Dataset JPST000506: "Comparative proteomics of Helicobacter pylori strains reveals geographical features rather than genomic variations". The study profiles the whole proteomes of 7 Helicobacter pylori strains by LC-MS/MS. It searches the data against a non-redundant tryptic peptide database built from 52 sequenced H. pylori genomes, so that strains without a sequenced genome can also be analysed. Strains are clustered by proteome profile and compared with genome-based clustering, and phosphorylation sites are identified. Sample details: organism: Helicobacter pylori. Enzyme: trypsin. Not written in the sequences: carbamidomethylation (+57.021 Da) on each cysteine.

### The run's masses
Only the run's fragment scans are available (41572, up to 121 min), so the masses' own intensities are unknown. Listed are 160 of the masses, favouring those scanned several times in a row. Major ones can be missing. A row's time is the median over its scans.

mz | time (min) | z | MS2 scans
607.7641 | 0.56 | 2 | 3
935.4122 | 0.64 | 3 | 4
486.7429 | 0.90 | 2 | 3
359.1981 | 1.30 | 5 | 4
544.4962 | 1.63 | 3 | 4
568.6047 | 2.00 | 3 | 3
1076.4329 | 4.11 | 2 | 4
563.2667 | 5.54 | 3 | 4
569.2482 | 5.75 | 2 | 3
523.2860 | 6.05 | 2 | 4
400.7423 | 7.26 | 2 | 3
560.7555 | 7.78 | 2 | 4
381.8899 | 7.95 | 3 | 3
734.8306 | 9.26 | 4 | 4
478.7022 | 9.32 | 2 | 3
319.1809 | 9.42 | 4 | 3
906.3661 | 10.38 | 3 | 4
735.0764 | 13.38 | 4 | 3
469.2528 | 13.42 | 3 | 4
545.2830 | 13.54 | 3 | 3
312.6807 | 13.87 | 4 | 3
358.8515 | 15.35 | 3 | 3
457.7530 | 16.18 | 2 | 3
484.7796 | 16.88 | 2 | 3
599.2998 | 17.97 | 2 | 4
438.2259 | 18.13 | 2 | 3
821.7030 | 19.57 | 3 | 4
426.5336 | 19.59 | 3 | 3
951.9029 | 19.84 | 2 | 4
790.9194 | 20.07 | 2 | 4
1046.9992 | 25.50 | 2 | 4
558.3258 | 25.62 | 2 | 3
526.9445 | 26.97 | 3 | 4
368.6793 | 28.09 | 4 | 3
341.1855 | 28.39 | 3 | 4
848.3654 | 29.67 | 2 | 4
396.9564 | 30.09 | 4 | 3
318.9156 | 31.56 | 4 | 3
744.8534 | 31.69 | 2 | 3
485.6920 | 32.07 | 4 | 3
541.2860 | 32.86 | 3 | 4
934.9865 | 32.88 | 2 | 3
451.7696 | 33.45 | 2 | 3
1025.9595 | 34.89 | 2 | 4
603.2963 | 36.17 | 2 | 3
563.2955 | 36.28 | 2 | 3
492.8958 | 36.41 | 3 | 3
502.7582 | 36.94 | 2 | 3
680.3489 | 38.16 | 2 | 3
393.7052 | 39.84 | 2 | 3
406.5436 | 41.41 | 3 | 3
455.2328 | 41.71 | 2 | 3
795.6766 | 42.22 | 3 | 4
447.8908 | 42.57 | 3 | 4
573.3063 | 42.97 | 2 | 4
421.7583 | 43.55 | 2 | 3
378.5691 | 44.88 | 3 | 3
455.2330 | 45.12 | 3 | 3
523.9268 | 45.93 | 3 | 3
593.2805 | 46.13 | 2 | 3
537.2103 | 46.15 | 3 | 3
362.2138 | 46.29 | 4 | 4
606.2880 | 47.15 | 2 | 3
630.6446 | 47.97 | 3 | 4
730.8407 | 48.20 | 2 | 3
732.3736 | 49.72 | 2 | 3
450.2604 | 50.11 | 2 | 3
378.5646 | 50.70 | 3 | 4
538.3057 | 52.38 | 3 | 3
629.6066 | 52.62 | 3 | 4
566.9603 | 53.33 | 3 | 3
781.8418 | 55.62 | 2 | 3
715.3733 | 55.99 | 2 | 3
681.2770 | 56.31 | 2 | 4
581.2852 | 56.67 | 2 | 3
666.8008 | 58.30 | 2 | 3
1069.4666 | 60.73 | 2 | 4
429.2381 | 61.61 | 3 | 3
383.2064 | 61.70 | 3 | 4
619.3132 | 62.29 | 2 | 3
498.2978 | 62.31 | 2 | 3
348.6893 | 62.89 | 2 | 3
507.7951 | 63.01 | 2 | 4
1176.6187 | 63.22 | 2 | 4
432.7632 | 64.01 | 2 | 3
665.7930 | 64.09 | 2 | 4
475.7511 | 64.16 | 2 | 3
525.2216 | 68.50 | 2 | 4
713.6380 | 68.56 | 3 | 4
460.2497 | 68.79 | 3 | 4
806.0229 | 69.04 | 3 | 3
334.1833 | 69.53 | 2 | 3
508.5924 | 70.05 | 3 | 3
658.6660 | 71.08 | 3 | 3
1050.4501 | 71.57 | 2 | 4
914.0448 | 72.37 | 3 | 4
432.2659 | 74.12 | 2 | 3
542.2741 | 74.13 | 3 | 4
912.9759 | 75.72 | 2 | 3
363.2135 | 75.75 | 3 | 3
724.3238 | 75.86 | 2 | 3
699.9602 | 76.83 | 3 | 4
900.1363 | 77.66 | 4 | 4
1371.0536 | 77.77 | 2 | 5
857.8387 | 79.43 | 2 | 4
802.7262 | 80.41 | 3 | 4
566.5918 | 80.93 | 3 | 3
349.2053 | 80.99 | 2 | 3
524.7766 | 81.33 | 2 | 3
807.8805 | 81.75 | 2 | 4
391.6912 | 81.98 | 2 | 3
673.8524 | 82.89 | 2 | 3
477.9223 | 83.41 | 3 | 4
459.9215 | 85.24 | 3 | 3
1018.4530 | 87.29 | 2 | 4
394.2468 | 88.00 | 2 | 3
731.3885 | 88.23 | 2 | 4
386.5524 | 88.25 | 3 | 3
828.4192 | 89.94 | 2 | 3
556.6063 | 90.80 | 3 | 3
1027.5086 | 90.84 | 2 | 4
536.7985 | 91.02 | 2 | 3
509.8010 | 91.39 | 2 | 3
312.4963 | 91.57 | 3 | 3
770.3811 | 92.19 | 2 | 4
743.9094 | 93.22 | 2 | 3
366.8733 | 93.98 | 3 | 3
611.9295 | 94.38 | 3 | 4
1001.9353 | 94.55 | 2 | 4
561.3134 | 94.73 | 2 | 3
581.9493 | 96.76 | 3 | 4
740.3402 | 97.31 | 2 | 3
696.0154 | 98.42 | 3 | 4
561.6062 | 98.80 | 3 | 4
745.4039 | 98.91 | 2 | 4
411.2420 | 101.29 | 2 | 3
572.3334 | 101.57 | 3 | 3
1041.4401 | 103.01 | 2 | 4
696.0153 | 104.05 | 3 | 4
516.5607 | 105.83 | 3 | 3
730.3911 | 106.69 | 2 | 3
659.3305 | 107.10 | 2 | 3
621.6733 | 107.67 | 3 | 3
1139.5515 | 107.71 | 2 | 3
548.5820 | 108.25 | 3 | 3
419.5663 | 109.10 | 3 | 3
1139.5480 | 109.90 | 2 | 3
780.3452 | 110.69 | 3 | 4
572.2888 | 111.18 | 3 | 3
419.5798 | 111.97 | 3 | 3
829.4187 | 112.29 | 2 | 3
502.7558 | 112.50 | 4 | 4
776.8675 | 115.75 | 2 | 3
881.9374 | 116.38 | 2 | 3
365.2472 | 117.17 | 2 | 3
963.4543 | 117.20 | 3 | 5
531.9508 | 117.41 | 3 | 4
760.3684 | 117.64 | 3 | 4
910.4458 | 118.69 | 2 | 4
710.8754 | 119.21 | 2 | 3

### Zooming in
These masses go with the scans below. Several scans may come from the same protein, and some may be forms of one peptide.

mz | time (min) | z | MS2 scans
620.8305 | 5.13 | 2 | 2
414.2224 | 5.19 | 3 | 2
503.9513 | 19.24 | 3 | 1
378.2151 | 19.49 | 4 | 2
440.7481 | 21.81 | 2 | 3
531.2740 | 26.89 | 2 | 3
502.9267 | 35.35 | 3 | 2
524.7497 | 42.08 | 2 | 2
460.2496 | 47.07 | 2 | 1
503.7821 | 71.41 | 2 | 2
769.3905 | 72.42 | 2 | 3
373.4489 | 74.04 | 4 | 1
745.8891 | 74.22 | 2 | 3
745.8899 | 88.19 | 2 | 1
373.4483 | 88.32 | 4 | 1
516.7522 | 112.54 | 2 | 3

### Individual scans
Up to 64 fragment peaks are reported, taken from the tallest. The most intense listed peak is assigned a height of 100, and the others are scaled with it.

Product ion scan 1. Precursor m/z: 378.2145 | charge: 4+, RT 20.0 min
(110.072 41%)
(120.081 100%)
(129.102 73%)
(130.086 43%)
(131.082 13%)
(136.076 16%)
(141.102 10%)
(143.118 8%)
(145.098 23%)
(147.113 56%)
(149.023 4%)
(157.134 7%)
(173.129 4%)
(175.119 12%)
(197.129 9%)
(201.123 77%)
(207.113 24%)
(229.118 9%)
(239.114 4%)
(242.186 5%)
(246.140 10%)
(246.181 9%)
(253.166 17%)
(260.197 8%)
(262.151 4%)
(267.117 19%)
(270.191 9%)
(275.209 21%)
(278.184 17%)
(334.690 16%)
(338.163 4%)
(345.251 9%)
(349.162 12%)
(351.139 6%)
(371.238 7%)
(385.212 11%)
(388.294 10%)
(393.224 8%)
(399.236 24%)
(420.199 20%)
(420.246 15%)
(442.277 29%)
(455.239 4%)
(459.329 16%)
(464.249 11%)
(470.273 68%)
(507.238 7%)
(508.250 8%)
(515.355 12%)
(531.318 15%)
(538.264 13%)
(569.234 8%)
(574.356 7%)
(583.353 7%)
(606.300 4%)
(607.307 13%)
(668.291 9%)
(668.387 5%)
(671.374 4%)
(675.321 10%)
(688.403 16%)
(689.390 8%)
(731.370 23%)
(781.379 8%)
Candidate: LREALSATHGDVIK
Estimated confidence: very strong, 99%
Matched peaks: 110.072 immonium H | 129.102 y_1-H2O | 130.086 y_1-NH3 | 147.113 y_1 | 242.186 y_2-H2O | 253.166 b_2-NH3 | 260.197 y_2 | 270.191 b_2 | 334.690 y_6++ | 371.238 a_3 | 385.212 y_7++ | 399.236 b_3 | 442.277 a_4 | 455.239 y_9-H2O++ | 464.249 y_9++ | 470.273 b_4 | 531.318 y_5 | 583.353 b_5
Probably co-isolated: APNHAVSFNDAIKK, 4+, precursor 378.70. Ions: 275.209 y_2 | 388.294 y_3 | 420.199 b_4 | 459.329 y_4 | 574.356 y_5 | 688.403 y_6

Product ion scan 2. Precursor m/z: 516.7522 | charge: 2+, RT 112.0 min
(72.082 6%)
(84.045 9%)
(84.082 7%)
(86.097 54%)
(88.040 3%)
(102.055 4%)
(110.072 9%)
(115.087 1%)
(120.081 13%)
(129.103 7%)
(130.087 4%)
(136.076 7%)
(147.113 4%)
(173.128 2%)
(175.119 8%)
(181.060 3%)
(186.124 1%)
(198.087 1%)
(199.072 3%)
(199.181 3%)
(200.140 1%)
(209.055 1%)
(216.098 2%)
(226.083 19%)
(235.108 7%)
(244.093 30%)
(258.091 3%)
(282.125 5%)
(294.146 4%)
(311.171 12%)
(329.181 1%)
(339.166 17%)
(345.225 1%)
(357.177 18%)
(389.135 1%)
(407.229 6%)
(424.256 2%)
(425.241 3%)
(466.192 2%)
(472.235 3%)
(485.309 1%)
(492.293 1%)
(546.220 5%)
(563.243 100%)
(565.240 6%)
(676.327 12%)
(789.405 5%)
Candidate: ENLIPCMR
Estimated confidence: very strong, 99%
Matched peaks: 84.045 immonium E-H2O | 86.097 immonium L/I | 102.055 a_1 | 175.119 y_1 | 216.098 a_2 | 226.083 b_2-H2O | 244.093 b_2 | 258.091 int PC | 282.125 y_4++ | 329.181 a_3 | 339.166 b_3-H2O | 357.177 b_3 | 466.192 y_3 | 546.220 y_4-NH3 | 563.243 y_4 | 676.327 y_5 | 789.405 y_6

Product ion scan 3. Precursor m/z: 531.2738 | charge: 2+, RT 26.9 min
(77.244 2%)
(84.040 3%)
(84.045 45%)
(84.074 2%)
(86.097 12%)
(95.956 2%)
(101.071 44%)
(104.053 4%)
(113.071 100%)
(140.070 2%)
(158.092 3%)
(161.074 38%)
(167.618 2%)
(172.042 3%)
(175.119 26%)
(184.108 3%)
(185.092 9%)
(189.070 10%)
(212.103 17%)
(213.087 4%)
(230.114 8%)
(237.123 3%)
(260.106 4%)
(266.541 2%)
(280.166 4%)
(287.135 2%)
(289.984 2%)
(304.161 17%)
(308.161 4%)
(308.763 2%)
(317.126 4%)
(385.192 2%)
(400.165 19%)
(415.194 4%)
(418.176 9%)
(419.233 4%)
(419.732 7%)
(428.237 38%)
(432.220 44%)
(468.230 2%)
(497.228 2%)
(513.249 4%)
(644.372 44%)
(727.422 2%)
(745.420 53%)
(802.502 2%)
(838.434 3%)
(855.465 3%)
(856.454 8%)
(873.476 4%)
Candidate: GMQTIVQER
Estimated confidence: very strong, 99%
Matched peaks: 84.045 immonium E-H2O | 86.097 immonium L/I | 101.071 immonium Q | 104.053 immonium M | 158.092 y_1-NH3 | 161.074 a_2 | 175.119 y_1 | 189.070 b_2 | 212.103 int QT-H2O | 230.114 int QT | 260.106 int MQ | 287.135 y_2-NH3 | 304.161 y_2 | 317.126 b_3 | 400.165 b_4-H2O | 415.194 y_3-NH3 | 418.176 b_4 | 428.237 y_7-H2O++ | 432.220 y_3 | 513.249 b_5-H2O | 644.372 y_5 | 745.420 y_6 | 855.465 y_7-H2O | 856.454 y_7-NH3 | 873.476 y_7

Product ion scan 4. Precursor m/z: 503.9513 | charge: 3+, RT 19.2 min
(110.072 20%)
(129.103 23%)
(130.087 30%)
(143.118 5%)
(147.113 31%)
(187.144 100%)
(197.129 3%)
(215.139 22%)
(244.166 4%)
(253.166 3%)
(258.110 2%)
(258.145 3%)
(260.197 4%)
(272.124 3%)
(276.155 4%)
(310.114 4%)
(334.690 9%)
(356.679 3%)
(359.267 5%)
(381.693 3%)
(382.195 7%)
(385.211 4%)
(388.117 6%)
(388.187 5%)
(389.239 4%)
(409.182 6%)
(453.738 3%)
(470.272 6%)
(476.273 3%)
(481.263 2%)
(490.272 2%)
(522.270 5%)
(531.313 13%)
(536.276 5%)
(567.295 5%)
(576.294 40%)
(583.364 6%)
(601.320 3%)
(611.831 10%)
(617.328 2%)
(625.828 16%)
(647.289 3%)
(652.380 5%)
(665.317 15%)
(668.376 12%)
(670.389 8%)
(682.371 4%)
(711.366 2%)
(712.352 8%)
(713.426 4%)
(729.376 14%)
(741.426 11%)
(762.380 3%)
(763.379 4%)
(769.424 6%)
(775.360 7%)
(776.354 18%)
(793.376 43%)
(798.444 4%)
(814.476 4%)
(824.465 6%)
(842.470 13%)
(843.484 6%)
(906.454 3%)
Same neutral mass as scan 1, in a different charge state. The peaks in common include that scan's b_4, y_1, y_2, y_5, y_6++ and y_7++.
Candidate: LREALSATHGDVIK
Estimated confidence: very strong, 99%
Matched peaks: 110.072 immonium H | 129.103 y_1-H2O | 130.087 y_1-NH3 | 147.113 y_1 | 253.166 b_2-NH3 | 260.197 y_2 | 272.124 int GDV | 310.114 int HGD | 334.690 y_6++ | 359.267 y_3 | 385.211 y_7++ | 409.182 int HGDV | 470.272 b_4 | 481.263 b_9-H2O++ | 490.272 b_9++ | 531.313 y_5 | 567.295 b_11-H2O++ | 576.294 b_11++ | 611.831 y_12-H2O++ | 625.828 b_12++ | 652.380 b_6-H2O | 668.376 y_6 | 670.389 b_6 | 682.371 b_13++ | 713.426 a_7 | 741.426 b_7 | 769.424 y_7 | 814.476 a_8 | 824.465 b_8-H2O | 842.470 b_8
Probably co-isolated: TLQEM(ox)LEK, 2+, precursor 504.26. Ions: 215.139 b_2 | 276.155 y_2 | 389.239 y_3 | 536.276 y_4 | 665.317 y_5 | 793.376 y_6

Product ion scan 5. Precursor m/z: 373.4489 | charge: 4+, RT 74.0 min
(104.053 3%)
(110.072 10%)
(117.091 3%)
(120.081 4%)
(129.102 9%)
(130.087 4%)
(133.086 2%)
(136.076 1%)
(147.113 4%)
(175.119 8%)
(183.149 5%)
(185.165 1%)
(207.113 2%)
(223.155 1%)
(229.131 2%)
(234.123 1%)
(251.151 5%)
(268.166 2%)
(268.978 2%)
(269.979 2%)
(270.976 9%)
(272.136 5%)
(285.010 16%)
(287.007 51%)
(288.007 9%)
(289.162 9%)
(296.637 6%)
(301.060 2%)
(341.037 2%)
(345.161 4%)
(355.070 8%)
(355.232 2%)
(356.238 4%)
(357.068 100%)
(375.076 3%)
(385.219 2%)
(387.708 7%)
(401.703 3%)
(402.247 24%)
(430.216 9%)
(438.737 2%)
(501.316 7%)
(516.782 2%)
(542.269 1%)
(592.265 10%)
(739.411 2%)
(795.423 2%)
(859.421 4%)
Candidate: HIHGM(ox)PLGMVLNR
Estimated confidence: very strong, 99%
Matched peaks: 104.053 immonium M | 110.072 immonium H | 175.119 y_1 | 223.155 a_2 | 251.151 b_2 | 268.166 int PLG | 272.136 y_2-NH3 | 289.162 y_2 | 296.637 b_5++ | 345.161 b_6++ | 385.219 y_3-NH3 | 401.703 b_7++ | 402.247 y_3 | 430.216 b_8++ | 501.316 y_4 | 592.265 b_5 | 795.423 b_8-CH4SO | 859.421 b_8

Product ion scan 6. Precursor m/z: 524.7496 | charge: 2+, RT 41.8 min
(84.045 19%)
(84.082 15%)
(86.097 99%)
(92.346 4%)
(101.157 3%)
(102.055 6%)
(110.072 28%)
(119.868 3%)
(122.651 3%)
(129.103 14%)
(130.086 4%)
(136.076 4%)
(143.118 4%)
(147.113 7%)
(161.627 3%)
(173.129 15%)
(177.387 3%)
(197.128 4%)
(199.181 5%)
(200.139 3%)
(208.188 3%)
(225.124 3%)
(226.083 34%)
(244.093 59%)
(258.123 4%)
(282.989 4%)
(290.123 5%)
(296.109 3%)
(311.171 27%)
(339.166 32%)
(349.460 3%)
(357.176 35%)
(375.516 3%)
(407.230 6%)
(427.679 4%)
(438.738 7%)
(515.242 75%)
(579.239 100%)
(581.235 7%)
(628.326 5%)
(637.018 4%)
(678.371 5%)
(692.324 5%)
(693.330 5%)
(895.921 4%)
Relative to scan 2, the neutral mass is about 15.99 Da heavier. Shared peaks include that scan's b_2 and b_3. Moved by the same mass, divided by the ion's charge: that scan's y_4 to 579.239, y_4++ to 290.123, y_5 to 692.324.
Candidate: ENLIPCM(ox)R
Estimated confidence: strong, 85%
Matched peaks: 84.045 immonium E-H2O | 86.097 immonium L/I | 102.055 a_1 | 226.083 b_2-H2O | 244.093 b_2 | 258.123 y_4-CH4SO++ | 290.123 y_4++ | 339.166 b_3-H2O | 357.176 b_3 | 515.242 y_4-CH4SO | 579.239 y_4 | 628.326 y_5-CH4SO | 692.324 y_5

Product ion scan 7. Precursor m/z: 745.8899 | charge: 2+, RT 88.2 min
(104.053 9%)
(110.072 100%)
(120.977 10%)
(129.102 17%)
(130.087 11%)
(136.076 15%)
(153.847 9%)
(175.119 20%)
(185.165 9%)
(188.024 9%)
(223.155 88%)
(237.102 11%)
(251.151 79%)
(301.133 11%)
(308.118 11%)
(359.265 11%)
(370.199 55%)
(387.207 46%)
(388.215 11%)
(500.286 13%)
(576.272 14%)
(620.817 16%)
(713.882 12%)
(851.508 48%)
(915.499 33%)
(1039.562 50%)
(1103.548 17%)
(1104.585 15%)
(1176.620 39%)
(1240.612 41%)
Candidate: HIHGMPLGM(ox)VLNR
Estimated confidence: strong, 90%
Matched peaks: 104.053 immonium M | 110.072 immonium H | 175.119 y_1 | 223.155 a_2 | 251.151 b_2 | 370.199 b_3-H2O | 388.215 b_3 | 576.272 b_5 | 620.817 y_11++ | 851.508 y_8-CH4SO | 915.499 y_8 | 1103.548 y_10 | 1240.612 y_11

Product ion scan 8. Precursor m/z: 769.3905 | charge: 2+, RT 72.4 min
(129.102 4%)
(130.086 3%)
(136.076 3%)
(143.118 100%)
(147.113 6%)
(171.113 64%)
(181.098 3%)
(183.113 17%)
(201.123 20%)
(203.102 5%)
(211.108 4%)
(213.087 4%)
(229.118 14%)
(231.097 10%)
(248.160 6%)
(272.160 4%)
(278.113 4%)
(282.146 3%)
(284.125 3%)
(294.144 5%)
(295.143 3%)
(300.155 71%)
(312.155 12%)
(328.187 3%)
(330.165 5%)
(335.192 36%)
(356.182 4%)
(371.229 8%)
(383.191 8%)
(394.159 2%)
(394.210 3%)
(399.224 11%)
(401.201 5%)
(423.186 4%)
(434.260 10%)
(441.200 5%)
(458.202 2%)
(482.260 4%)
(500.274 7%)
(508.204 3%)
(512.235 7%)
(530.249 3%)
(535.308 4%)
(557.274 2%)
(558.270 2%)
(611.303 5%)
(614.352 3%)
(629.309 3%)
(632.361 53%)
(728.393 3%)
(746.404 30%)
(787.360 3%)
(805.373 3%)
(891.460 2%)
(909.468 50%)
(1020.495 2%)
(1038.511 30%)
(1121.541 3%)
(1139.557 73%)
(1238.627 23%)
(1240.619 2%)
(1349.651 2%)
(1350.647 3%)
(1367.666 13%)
Candidate: AVEVTEYNPTVSTK
Estimated confidence: very strong, 99%
Matched peaks: 129.102 y_1-H2O | 130.086 y_1-NH3 | 136.076 immonium Y | 143.118 a_2 | 147.113 y_1 | 171.113 b_2 | 183.113 int VT-H2O | 201.123 int VT | 203.102 int TE-CO | 211.108 int VE-H2O | 213.087 int TE-H2O | 229.118 int VE | 231.097 int TE | 248.160 y_2 | 272.160 a_3 | 278.113 int YN | 282.146 b_3-H2O | 300.155 b_3 | 312.155 int EVT-H2O | 328.187 int VEV | 330.165 int EVT | 335.192 y_3 | 371.229 a_4 | 394.159 int TEY | 399.224 b_4 | 434.260 y_4 | 482.260 b_5-H2O | 500.274 b_5 | 508.204 int TEYN | 535.308 y_5 | 611.303 b_6-H2O | 614.352 y_6-H2O | 629.309 b_6 | 632.361 y_6 | 728.393 y_7-H2O | 746.404 y_7 | 891.460 y_8-H2O | 909.468 y_8 | 1020.495 y_9-H2O | 1038.511 y_9 | 1121.541 y_10-H2O | 1139.557 y_10 | 1238.627 y_11 | 1349.651 y_12-H2O | 1350.647 y_12-NH3 | 1367.666 y_12

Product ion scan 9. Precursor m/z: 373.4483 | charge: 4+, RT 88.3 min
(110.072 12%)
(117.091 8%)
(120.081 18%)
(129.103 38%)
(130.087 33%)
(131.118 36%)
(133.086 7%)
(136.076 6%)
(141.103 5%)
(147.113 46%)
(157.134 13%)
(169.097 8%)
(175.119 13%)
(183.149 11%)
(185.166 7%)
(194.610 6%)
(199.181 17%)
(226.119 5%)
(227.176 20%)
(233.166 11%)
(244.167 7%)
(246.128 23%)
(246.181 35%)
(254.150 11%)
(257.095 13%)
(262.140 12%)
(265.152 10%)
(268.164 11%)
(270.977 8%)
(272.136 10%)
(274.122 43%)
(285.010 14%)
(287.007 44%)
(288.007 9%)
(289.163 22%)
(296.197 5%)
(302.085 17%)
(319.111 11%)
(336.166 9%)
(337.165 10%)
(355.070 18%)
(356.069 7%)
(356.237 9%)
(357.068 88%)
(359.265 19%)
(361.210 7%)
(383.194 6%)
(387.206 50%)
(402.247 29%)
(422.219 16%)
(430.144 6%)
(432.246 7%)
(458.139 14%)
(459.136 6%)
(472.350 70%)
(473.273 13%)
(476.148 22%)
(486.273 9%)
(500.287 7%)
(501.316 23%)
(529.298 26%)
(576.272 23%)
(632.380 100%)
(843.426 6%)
Same precursor as scan 5, but 14 min later. A modification may sit on another residue here, which would move the fragments between the two sites. Recurring here: scan 5's y_1, y_2, y_3 and y_4.
Candidate: HIHGMPLGM(ox)VLNR
Estimated confidence: strong, 90%
Matched peaks: 110.072 immonium H | 175.119 y_1 | 194.610 b_3++ | 272.136 y_2-NH3 | 289.163 y_2 | 337.165 b_6++ | 402.247 y_3 | 422.219 b_8++ | 501.316 y_4 | 576.272 b_5 | 843.426 b_8

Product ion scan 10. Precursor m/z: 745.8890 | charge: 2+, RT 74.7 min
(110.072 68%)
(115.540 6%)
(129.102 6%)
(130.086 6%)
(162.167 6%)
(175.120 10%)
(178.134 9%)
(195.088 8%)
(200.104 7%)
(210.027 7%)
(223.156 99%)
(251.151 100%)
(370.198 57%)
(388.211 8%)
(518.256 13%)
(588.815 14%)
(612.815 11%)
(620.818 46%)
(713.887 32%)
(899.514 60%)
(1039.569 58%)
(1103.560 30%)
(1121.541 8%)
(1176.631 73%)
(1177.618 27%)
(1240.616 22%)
The same precursor as scan 7, but 13 min earlier. A modification may sit on another residue here, which would move the fragments between the two sites. Recurring here: scan 7's b_2, b_3, y_1, y_10, y_11 and y_11++.
Candidate: HIHGM(ox)PLGMVLNR
Estimated confidence: strong, 90%
Matched peaks: 110.072 immonium H | 175.120 y_1 | 195.088 int HG | 223.156 a_2 | 251.151 b_2 | 370.198 b_3-H2O | 388.211 b_3 | 588.815 y_11-CH4SO++ | 620.818 y_11++ | 713.887 precursor-CH4SO++ | 899.514 y_8 | 1039.569 y_10-CH4SO | 1103.560 y_10 | 1176.631 y_11-CH4SO | 1240.616 y_11

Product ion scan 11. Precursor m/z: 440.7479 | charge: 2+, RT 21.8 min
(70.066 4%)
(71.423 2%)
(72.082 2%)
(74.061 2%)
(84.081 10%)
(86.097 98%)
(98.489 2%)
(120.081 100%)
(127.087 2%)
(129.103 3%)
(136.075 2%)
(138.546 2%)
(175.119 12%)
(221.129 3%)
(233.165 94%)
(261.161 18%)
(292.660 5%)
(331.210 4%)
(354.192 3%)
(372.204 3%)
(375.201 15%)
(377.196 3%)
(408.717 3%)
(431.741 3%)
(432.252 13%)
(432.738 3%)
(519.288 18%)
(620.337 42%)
Candidate: LFTSTGVR
Estimated confidence: very strong, 99%
Matched peaks: 72.082 immonium V | 74.061 immonium T | 86.097 immonium L/I | 120.081 immonium F | 175.119 y_1 | 233.165 a_2 | 261.161 b_2 | 331.210 y_3 | 375.201 y_7-H2O++ | 431.741 precursor-H2O++ | 432.252 y_4 | 519.288 y_5 | 620.337 y_6

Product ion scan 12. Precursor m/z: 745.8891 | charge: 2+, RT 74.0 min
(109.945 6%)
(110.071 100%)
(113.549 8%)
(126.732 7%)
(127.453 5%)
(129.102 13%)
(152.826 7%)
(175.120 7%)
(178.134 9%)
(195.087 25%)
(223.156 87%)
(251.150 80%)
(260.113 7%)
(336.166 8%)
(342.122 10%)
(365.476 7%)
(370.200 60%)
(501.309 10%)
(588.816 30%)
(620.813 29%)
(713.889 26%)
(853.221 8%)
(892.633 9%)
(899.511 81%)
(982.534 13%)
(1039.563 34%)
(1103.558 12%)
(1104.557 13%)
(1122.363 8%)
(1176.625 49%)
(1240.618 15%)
Same precursor as scan 10. Shared peaks include that scan's b_2, y_1, y_8, y_10, y_11 and y_11++.
Candidate: HIHGM(ox)PLGMVLNR
Estimated confidence: strong, 90%
Matched peaks: 110.071 immonium H | 175.120 y_1 | 195.087 int HG | 223.156 a_2 | 251.150 b_2 | 342.122 int HGM(ox) | 370.200 b_3-H2O | 501.309 y_4 | 588.816 y_11-CH4SO++ | 620.813 y_11++ | 713.889 precursor-CH4SO++ | 899.511 y_8 | 1039.563 y_10-CH4SO | 1103.558 y_10 | 1104.557 y_10 iso1 | 1176.625 y_11-CH4SO | 1240.618 y_11

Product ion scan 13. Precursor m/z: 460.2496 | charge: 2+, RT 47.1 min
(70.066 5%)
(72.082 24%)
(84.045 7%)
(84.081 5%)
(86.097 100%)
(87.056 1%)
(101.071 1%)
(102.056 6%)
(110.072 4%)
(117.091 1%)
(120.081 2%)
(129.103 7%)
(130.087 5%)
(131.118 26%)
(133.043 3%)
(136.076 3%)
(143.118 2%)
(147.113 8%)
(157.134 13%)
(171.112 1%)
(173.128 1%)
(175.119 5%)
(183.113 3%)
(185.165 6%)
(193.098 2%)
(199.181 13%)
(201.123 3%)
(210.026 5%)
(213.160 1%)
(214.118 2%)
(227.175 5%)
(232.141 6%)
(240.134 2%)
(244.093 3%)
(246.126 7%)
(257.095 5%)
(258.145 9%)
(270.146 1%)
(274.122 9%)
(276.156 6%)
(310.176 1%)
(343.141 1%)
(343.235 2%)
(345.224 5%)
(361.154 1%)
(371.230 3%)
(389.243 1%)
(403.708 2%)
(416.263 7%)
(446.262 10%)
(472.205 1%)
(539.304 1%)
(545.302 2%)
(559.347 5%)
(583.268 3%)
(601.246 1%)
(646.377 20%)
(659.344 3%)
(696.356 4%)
Candidate: LCSLGLEK
Estimated confidence: very strong, 99%
Matched peaks: 84.045 immonium E-H2O | 84.081 immonium K-NH3 | 86.097 immonium L/I | 102.056 immonium E | 129.103 y_1-H2O | 130.087 y_1-NH3 | 133.043 immonium C(cam) | 143.118 int LG-CO | 147.113 y_1 | 171.112 int LG | 173.128 int SL-CO | 183.113 int SL-H2O | 201.123 int SL | 246.126 a_2 | 258.145 y_2-H2O | 274.122 b_2 | 276.156 y_2 | 343.141 b_3-H2O | 361.154 b_3 | 371.230 y_3-H2O | 389.243 y_3 | 403.708 y_7++ | 446.262 y_4 | 559.347 y_5 | 646.377 y_6

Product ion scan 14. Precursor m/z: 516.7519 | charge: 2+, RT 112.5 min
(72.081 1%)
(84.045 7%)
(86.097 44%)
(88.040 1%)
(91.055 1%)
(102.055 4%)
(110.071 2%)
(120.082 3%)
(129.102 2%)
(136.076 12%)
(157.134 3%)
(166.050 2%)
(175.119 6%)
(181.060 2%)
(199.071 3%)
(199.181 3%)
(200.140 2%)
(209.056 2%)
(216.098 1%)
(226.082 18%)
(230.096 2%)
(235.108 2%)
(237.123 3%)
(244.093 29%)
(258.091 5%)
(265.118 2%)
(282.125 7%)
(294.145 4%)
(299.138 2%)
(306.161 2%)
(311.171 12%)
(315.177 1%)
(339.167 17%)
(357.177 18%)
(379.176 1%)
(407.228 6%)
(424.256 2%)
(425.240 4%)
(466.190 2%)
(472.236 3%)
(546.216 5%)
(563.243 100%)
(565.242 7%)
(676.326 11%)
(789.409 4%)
Same precursor as scan 2. The peaks in common include scan 2's b_2, b_3, y_1, y_3, y_4, y_4++, y_5 and y_6.
Candidate: ENLIPCMR
Estimated confidence: very strong, 99%
Matched peaks: 84.045 immonium E-H2O | 86.097 immonium L/I | 102.055 a_1 | 175.119 y_1 | 216.098 a_2 | 226.082 b_2-H2O | 230.096 int PC-CO | 244.093 b_2 | 258.091 int PC | 282.125 y_4++ | 306.161 y_2 | 339.167 b_3-H2O | 357.177 b_3 | 466.190 y_3 | 546.216 y_4-NH3 | 563.243 y_4 | 676.326 y_5 | 789.409 y_6

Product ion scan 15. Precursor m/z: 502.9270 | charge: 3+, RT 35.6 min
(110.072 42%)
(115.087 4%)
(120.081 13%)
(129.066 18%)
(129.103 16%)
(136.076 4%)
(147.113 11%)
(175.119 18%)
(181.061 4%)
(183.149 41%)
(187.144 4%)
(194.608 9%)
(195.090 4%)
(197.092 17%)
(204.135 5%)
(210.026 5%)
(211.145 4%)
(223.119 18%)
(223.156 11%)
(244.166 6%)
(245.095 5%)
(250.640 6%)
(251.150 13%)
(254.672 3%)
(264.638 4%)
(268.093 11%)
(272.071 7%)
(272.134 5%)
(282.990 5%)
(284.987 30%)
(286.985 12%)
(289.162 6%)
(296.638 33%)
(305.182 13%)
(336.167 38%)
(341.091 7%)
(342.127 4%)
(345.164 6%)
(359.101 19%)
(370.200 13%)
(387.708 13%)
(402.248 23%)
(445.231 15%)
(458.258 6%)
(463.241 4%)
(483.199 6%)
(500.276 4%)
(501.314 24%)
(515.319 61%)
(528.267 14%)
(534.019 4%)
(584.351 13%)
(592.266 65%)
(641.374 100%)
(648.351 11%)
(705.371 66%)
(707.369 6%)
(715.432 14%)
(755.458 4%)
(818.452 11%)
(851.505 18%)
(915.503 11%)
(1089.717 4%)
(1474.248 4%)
Compared with scan 5, the neutral mass is about 15.99 Da heavier. The peaks in common include that scan's b_2, b_5, b_5++, b_6++, y_1, y_2, y_3 and y_4.
Candidate: HIHGM(ox)PLGM(ox)VLNR
Estimated confidence: very strong, 99%
Matched peaks: 110.072 immonium H | 175.119 y_1 | 183.149 int PL-CO | 194.608 b_3++ | 195.090 int HG | 211.145 int PL | 223.119 b_4++ | 223.156 a_2 | 245.095 int M(ox)P | 251.150 b_2 | 272.134 y_2-NH3 | 289.162 y_2 | 296.638 b_5++ | 345.164 b_6++ | 370.200 b_3-H2O | 402.248 y_3 | 445.231 b_4 | 458.258 y_8++ | 501.314 y_4 | 528.267 b_5-CH4SO | 584.351 y_5-CH4SO | 592.266 b_5 | 641.374 y_6-CH4SO | 648.351 y_5 | 705.371 y_6 | 818.452 y_7 | 851.505 y_8-CH4SO | 915.503 y_8

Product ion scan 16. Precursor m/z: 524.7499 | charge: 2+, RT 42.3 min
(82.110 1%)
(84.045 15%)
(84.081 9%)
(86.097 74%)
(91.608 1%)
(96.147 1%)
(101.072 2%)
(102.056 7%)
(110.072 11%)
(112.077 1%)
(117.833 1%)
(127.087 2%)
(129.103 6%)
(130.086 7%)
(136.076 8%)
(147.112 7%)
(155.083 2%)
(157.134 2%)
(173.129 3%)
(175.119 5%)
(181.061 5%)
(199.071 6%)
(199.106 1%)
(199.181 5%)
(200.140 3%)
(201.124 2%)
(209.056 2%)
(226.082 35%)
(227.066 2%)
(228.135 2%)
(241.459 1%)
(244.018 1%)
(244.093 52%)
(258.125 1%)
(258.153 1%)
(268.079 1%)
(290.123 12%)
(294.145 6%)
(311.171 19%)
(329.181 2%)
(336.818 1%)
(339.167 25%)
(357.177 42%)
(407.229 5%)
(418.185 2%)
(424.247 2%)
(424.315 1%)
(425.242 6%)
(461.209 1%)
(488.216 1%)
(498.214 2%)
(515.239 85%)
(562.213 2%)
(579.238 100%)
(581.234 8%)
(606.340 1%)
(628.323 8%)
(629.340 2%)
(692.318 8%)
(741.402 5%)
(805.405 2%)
The same precursor as scan 6. Shared peaks include that scan's b_2, b_3, y_4, y_4++ and y_5.
Candidate: ENLIPCM(ox)R
Estimated confidence: very strong, 98%
Matched peaks: 84.045 immonium E-H2O | 86.097 immonium L/I | 102.056 a_1 | 175.119 y_1 | 200.140 int NL-CO | 226.082 b_2-H2O | 227.066 b_2-NH3 | 228.135 int NL | 244.093 b_2 | 258.125 y_4-CH4SO++ | 290.123 y_4++ | 329.181 a_3 | 339.167 b_3-H2O | 357.177 b_3 | 418.185 y_3-CH4SO | 515.239 y_4-CH4SO | 562.213 y_4-NH3 | 579.238 y_4 | 628.323 y_5-CH4SO | 692.318 y_5 | 741.402 y_6-CH4SO | 805.405 y_6

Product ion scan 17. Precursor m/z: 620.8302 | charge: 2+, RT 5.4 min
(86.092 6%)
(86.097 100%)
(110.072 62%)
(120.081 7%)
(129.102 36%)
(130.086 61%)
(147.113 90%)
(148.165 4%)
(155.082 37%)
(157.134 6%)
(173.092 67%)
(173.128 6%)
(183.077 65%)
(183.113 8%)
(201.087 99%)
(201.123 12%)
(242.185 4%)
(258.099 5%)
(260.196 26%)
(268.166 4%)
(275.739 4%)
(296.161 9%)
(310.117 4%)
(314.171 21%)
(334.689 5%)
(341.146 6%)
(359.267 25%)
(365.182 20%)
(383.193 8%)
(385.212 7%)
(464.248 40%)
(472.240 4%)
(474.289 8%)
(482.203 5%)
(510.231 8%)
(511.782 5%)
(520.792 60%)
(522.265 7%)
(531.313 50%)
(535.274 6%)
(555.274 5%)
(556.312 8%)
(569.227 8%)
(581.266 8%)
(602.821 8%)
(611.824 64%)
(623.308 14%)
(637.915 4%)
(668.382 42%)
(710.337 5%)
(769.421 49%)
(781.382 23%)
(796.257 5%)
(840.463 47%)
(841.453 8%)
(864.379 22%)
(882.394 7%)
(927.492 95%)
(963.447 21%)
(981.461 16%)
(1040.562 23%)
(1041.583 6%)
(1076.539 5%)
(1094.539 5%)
Relative to scan 1, the neutral mass is about 269.18 Da lighter. Recurring here: scan 1's y_1, y_2, y_5, y_6++, y_7++ and y_9++. Moved by the same mass: scan 1's b_4 to 201.087 (b_2 here), b_5 to 314.171 (b_3 here).
Candidate: EALSATHGDVIK
Estimated confidence: very strong, 99%
Matched peaks: 86.097 immonium L/I | 110.072 immonium H | 129.102 y_1-H2O | 130.086 y_1-NH3 | 147.113 y_1 | 173.092 a_2 | 173.128 int LS-CO | 183.077 b_2-H2O | 183.113 int LS-H2O | 201.087 b_2 | 201.123 int LS | 242.185 y_2-H2O | 260.196 y_2 | 296.161 b_3-H2O | 310.117 int HGD | 314.171 b_3 | 334.689 y_6++ | 359.267 y_3 | 383.193 b_4-H2O | 385.212 y_7++ | 464.248 y_9++ | 472.240 b_5 | 474.289 y_4 | 511.782 y_10-H2O++ | 520.792 y_10++ | 531.313 y_5 | 555.274 b_6-H2O | 556.312 y_11++ | 611.824 precursor-H2O++ | 668.382 y_6 | 710.337 b_7 | 769.421 y_7 | 840.463 y_8 | 864.379 b_9-H2O | 882.394 b_9 | 927.492 y_9 | 963.447 b_10-H2O | 981.461 b_10 | 1040.562 y_10 | 1076.539 b_11-H2O | 1094.539 b_11

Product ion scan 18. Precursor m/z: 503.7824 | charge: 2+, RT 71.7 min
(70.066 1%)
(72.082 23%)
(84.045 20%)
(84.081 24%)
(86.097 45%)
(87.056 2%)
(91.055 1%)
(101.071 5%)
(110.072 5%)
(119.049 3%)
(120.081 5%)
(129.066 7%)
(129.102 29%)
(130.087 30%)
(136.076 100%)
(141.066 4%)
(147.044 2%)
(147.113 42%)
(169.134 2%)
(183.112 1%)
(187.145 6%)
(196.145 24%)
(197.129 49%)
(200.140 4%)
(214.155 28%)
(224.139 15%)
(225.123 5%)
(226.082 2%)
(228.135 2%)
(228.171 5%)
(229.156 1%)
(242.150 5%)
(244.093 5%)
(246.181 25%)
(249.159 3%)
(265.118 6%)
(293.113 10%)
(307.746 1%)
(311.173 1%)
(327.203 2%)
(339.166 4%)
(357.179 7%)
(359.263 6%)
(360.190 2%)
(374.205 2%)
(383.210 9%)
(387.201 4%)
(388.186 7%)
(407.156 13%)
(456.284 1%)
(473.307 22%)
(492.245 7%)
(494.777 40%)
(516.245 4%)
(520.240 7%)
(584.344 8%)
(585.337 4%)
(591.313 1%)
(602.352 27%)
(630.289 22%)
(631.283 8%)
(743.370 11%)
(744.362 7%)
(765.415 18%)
Candidate: unidentified

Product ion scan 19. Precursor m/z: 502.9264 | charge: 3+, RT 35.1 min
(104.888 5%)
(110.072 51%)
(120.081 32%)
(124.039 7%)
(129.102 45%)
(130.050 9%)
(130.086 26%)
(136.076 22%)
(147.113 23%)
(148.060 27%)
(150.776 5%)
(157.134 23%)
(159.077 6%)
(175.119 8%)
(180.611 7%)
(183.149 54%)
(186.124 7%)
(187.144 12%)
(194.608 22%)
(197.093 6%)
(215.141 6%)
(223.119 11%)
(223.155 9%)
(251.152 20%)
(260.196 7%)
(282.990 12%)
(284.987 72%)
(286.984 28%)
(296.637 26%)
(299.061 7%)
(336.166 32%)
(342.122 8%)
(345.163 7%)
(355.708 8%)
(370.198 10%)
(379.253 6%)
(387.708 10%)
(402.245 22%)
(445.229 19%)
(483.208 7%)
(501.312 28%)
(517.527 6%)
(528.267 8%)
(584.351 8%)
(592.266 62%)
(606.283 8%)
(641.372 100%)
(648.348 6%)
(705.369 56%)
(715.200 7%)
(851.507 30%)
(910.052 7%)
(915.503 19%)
The same precursor as scan 15. Recurring here: that scan's b_5++, b_6++, y_1, y_3, y_4, y_5, y_6 and y_8.
Candidate: HIHGM(ox)PLGM(ox)VLNR
Estimated confidence: very strong, 99%
Matched peaks: 110.072 immonium H | 175.119 y_1 | 194.608 b_3++ | 223.119 b_4++ | 223.155 a_2 | 251.152 b_2 | 296.637 b_5++ | 342.122 int HGM(ox) | 345.163 b_6++ | 370.198 b_3-H2O | 402.245 y_3 | 445.229 b_4 | 501.312 y_4 | 528.267 b_5-CH4SO | 584.351 y_5-CH4SO | 592.266 b_5 | 641.372 y_6-CH4SO | 648.348 y_5 | 705.369 y_6 | 851.507 y_8-CH4SO | 915.503 y_8

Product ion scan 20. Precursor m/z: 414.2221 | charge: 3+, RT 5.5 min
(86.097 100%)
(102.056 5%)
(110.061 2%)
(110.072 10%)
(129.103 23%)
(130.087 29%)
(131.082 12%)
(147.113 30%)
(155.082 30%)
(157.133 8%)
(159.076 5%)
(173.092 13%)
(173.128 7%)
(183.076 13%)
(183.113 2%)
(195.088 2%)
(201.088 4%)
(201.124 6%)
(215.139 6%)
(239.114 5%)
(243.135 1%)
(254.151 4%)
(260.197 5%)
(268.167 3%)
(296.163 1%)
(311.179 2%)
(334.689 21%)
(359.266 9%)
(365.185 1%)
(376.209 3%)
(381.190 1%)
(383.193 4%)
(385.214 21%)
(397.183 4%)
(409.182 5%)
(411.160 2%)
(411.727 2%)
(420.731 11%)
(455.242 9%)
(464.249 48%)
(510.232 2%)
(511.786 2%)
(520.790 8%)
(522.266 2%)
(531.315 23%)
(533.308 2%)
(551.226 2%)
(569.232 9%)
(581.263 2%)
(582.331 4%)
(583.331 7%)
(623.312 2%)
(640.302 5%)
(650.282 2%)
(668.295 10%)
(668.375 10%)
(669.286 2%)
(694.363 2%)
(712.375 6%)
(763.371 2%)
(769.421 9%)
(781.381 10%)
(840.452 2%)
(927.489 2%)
Same neutral mass as scan 17, at another charge and at about the same time. Shared peaks include scan 17's y_6, y_6++, y_7, y_7++, y_8, y_9, y_9++ and y_10++.
Candidate: EALSATHGDVIK
Estimated confidence: very strong, 99%
Matched peaks: 86.097 immonium L/I | 102.056 a_1 | 110.072 immonium H | 129.103 y_1-H2O | 130.087 y_1-NH3 | 131.082 int SA-CO | 147.113 y_1 | 159.076 int SA | 173.092 a_2 | 173.128 int LS-CO | 183.076 b_2-H2O | 183.113 int LS-H2O | 195.088 int HG | 201.088 b_2 | 201.124 int LS | 239.114 int TH | 260.197 y_2 | 296.163 b_3-H2O | 334.689 y_6++ | 359.266 y_3 | 376.209 y_7-H2O++ | 383.193 b_4-H2O | 385.214 y_7++ | 397.183 int SATH | 409.182 int HGDV | 411.160 int THGD | 411.727 y_8-H2O++ | 420.731 y_8++ | 455.242 y_9-H2O++ | 464.249 y_9++ | 511.786 y_10-H2O++ | 520.790 y_10++ | 531.315 y_5 | 668.375 y_6 | 769.421 y_7 | 840.452 y_8 | 927.489 y_9

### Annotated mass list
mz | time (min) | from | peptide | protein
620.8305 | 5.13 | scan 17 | EALSATHGDVIK | rocF
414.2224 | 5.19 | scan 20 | EALSATHGDVIK | rocF
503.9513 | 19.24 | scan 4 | LREALSATHGDVIK | rocF
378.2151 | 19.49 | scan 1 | LREALSATHGDVIK | rocF
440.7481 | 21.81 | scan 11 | LFTSTGVR | rocF
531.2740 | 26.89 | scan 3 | GMQTIVQER | rocF
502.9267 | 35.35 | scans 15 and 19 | HIHGM(ox)PLGM(ox)VLNR | rocF
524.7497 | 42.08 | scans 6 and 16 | ENLIPCM(ox)R | rocF
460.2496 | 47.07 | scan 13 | LCSLGLEK | rocF
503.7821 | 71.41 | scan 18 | unassigned | -
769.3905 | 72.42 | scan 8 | AVEVTEYNPTVSTK | a variant or close relative of rocF
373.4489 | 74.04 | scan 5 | HIHGM(ox)PLGMVLNR | rocF
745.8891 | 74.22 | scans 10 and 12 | HIHGM(ox)PLGMVLNR | rocF
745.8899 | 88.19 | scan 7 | HIHGMPLGM(ox)VLNR | rocF
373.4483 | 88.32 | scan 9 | HIHGMPLGM(ox)VLNR | rocF
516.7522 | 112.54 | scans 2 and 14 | ENLIPCMR | rocF

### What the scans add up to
- Scans 1, 2, 3, 4, 5, 6, 7, 8, 9, 10, 11, 12, 13, 14, 15, 16, 17, 19 and 20: 8 peptides of Arginase (rocF, A0AAE7TRY7) or of its close relatives.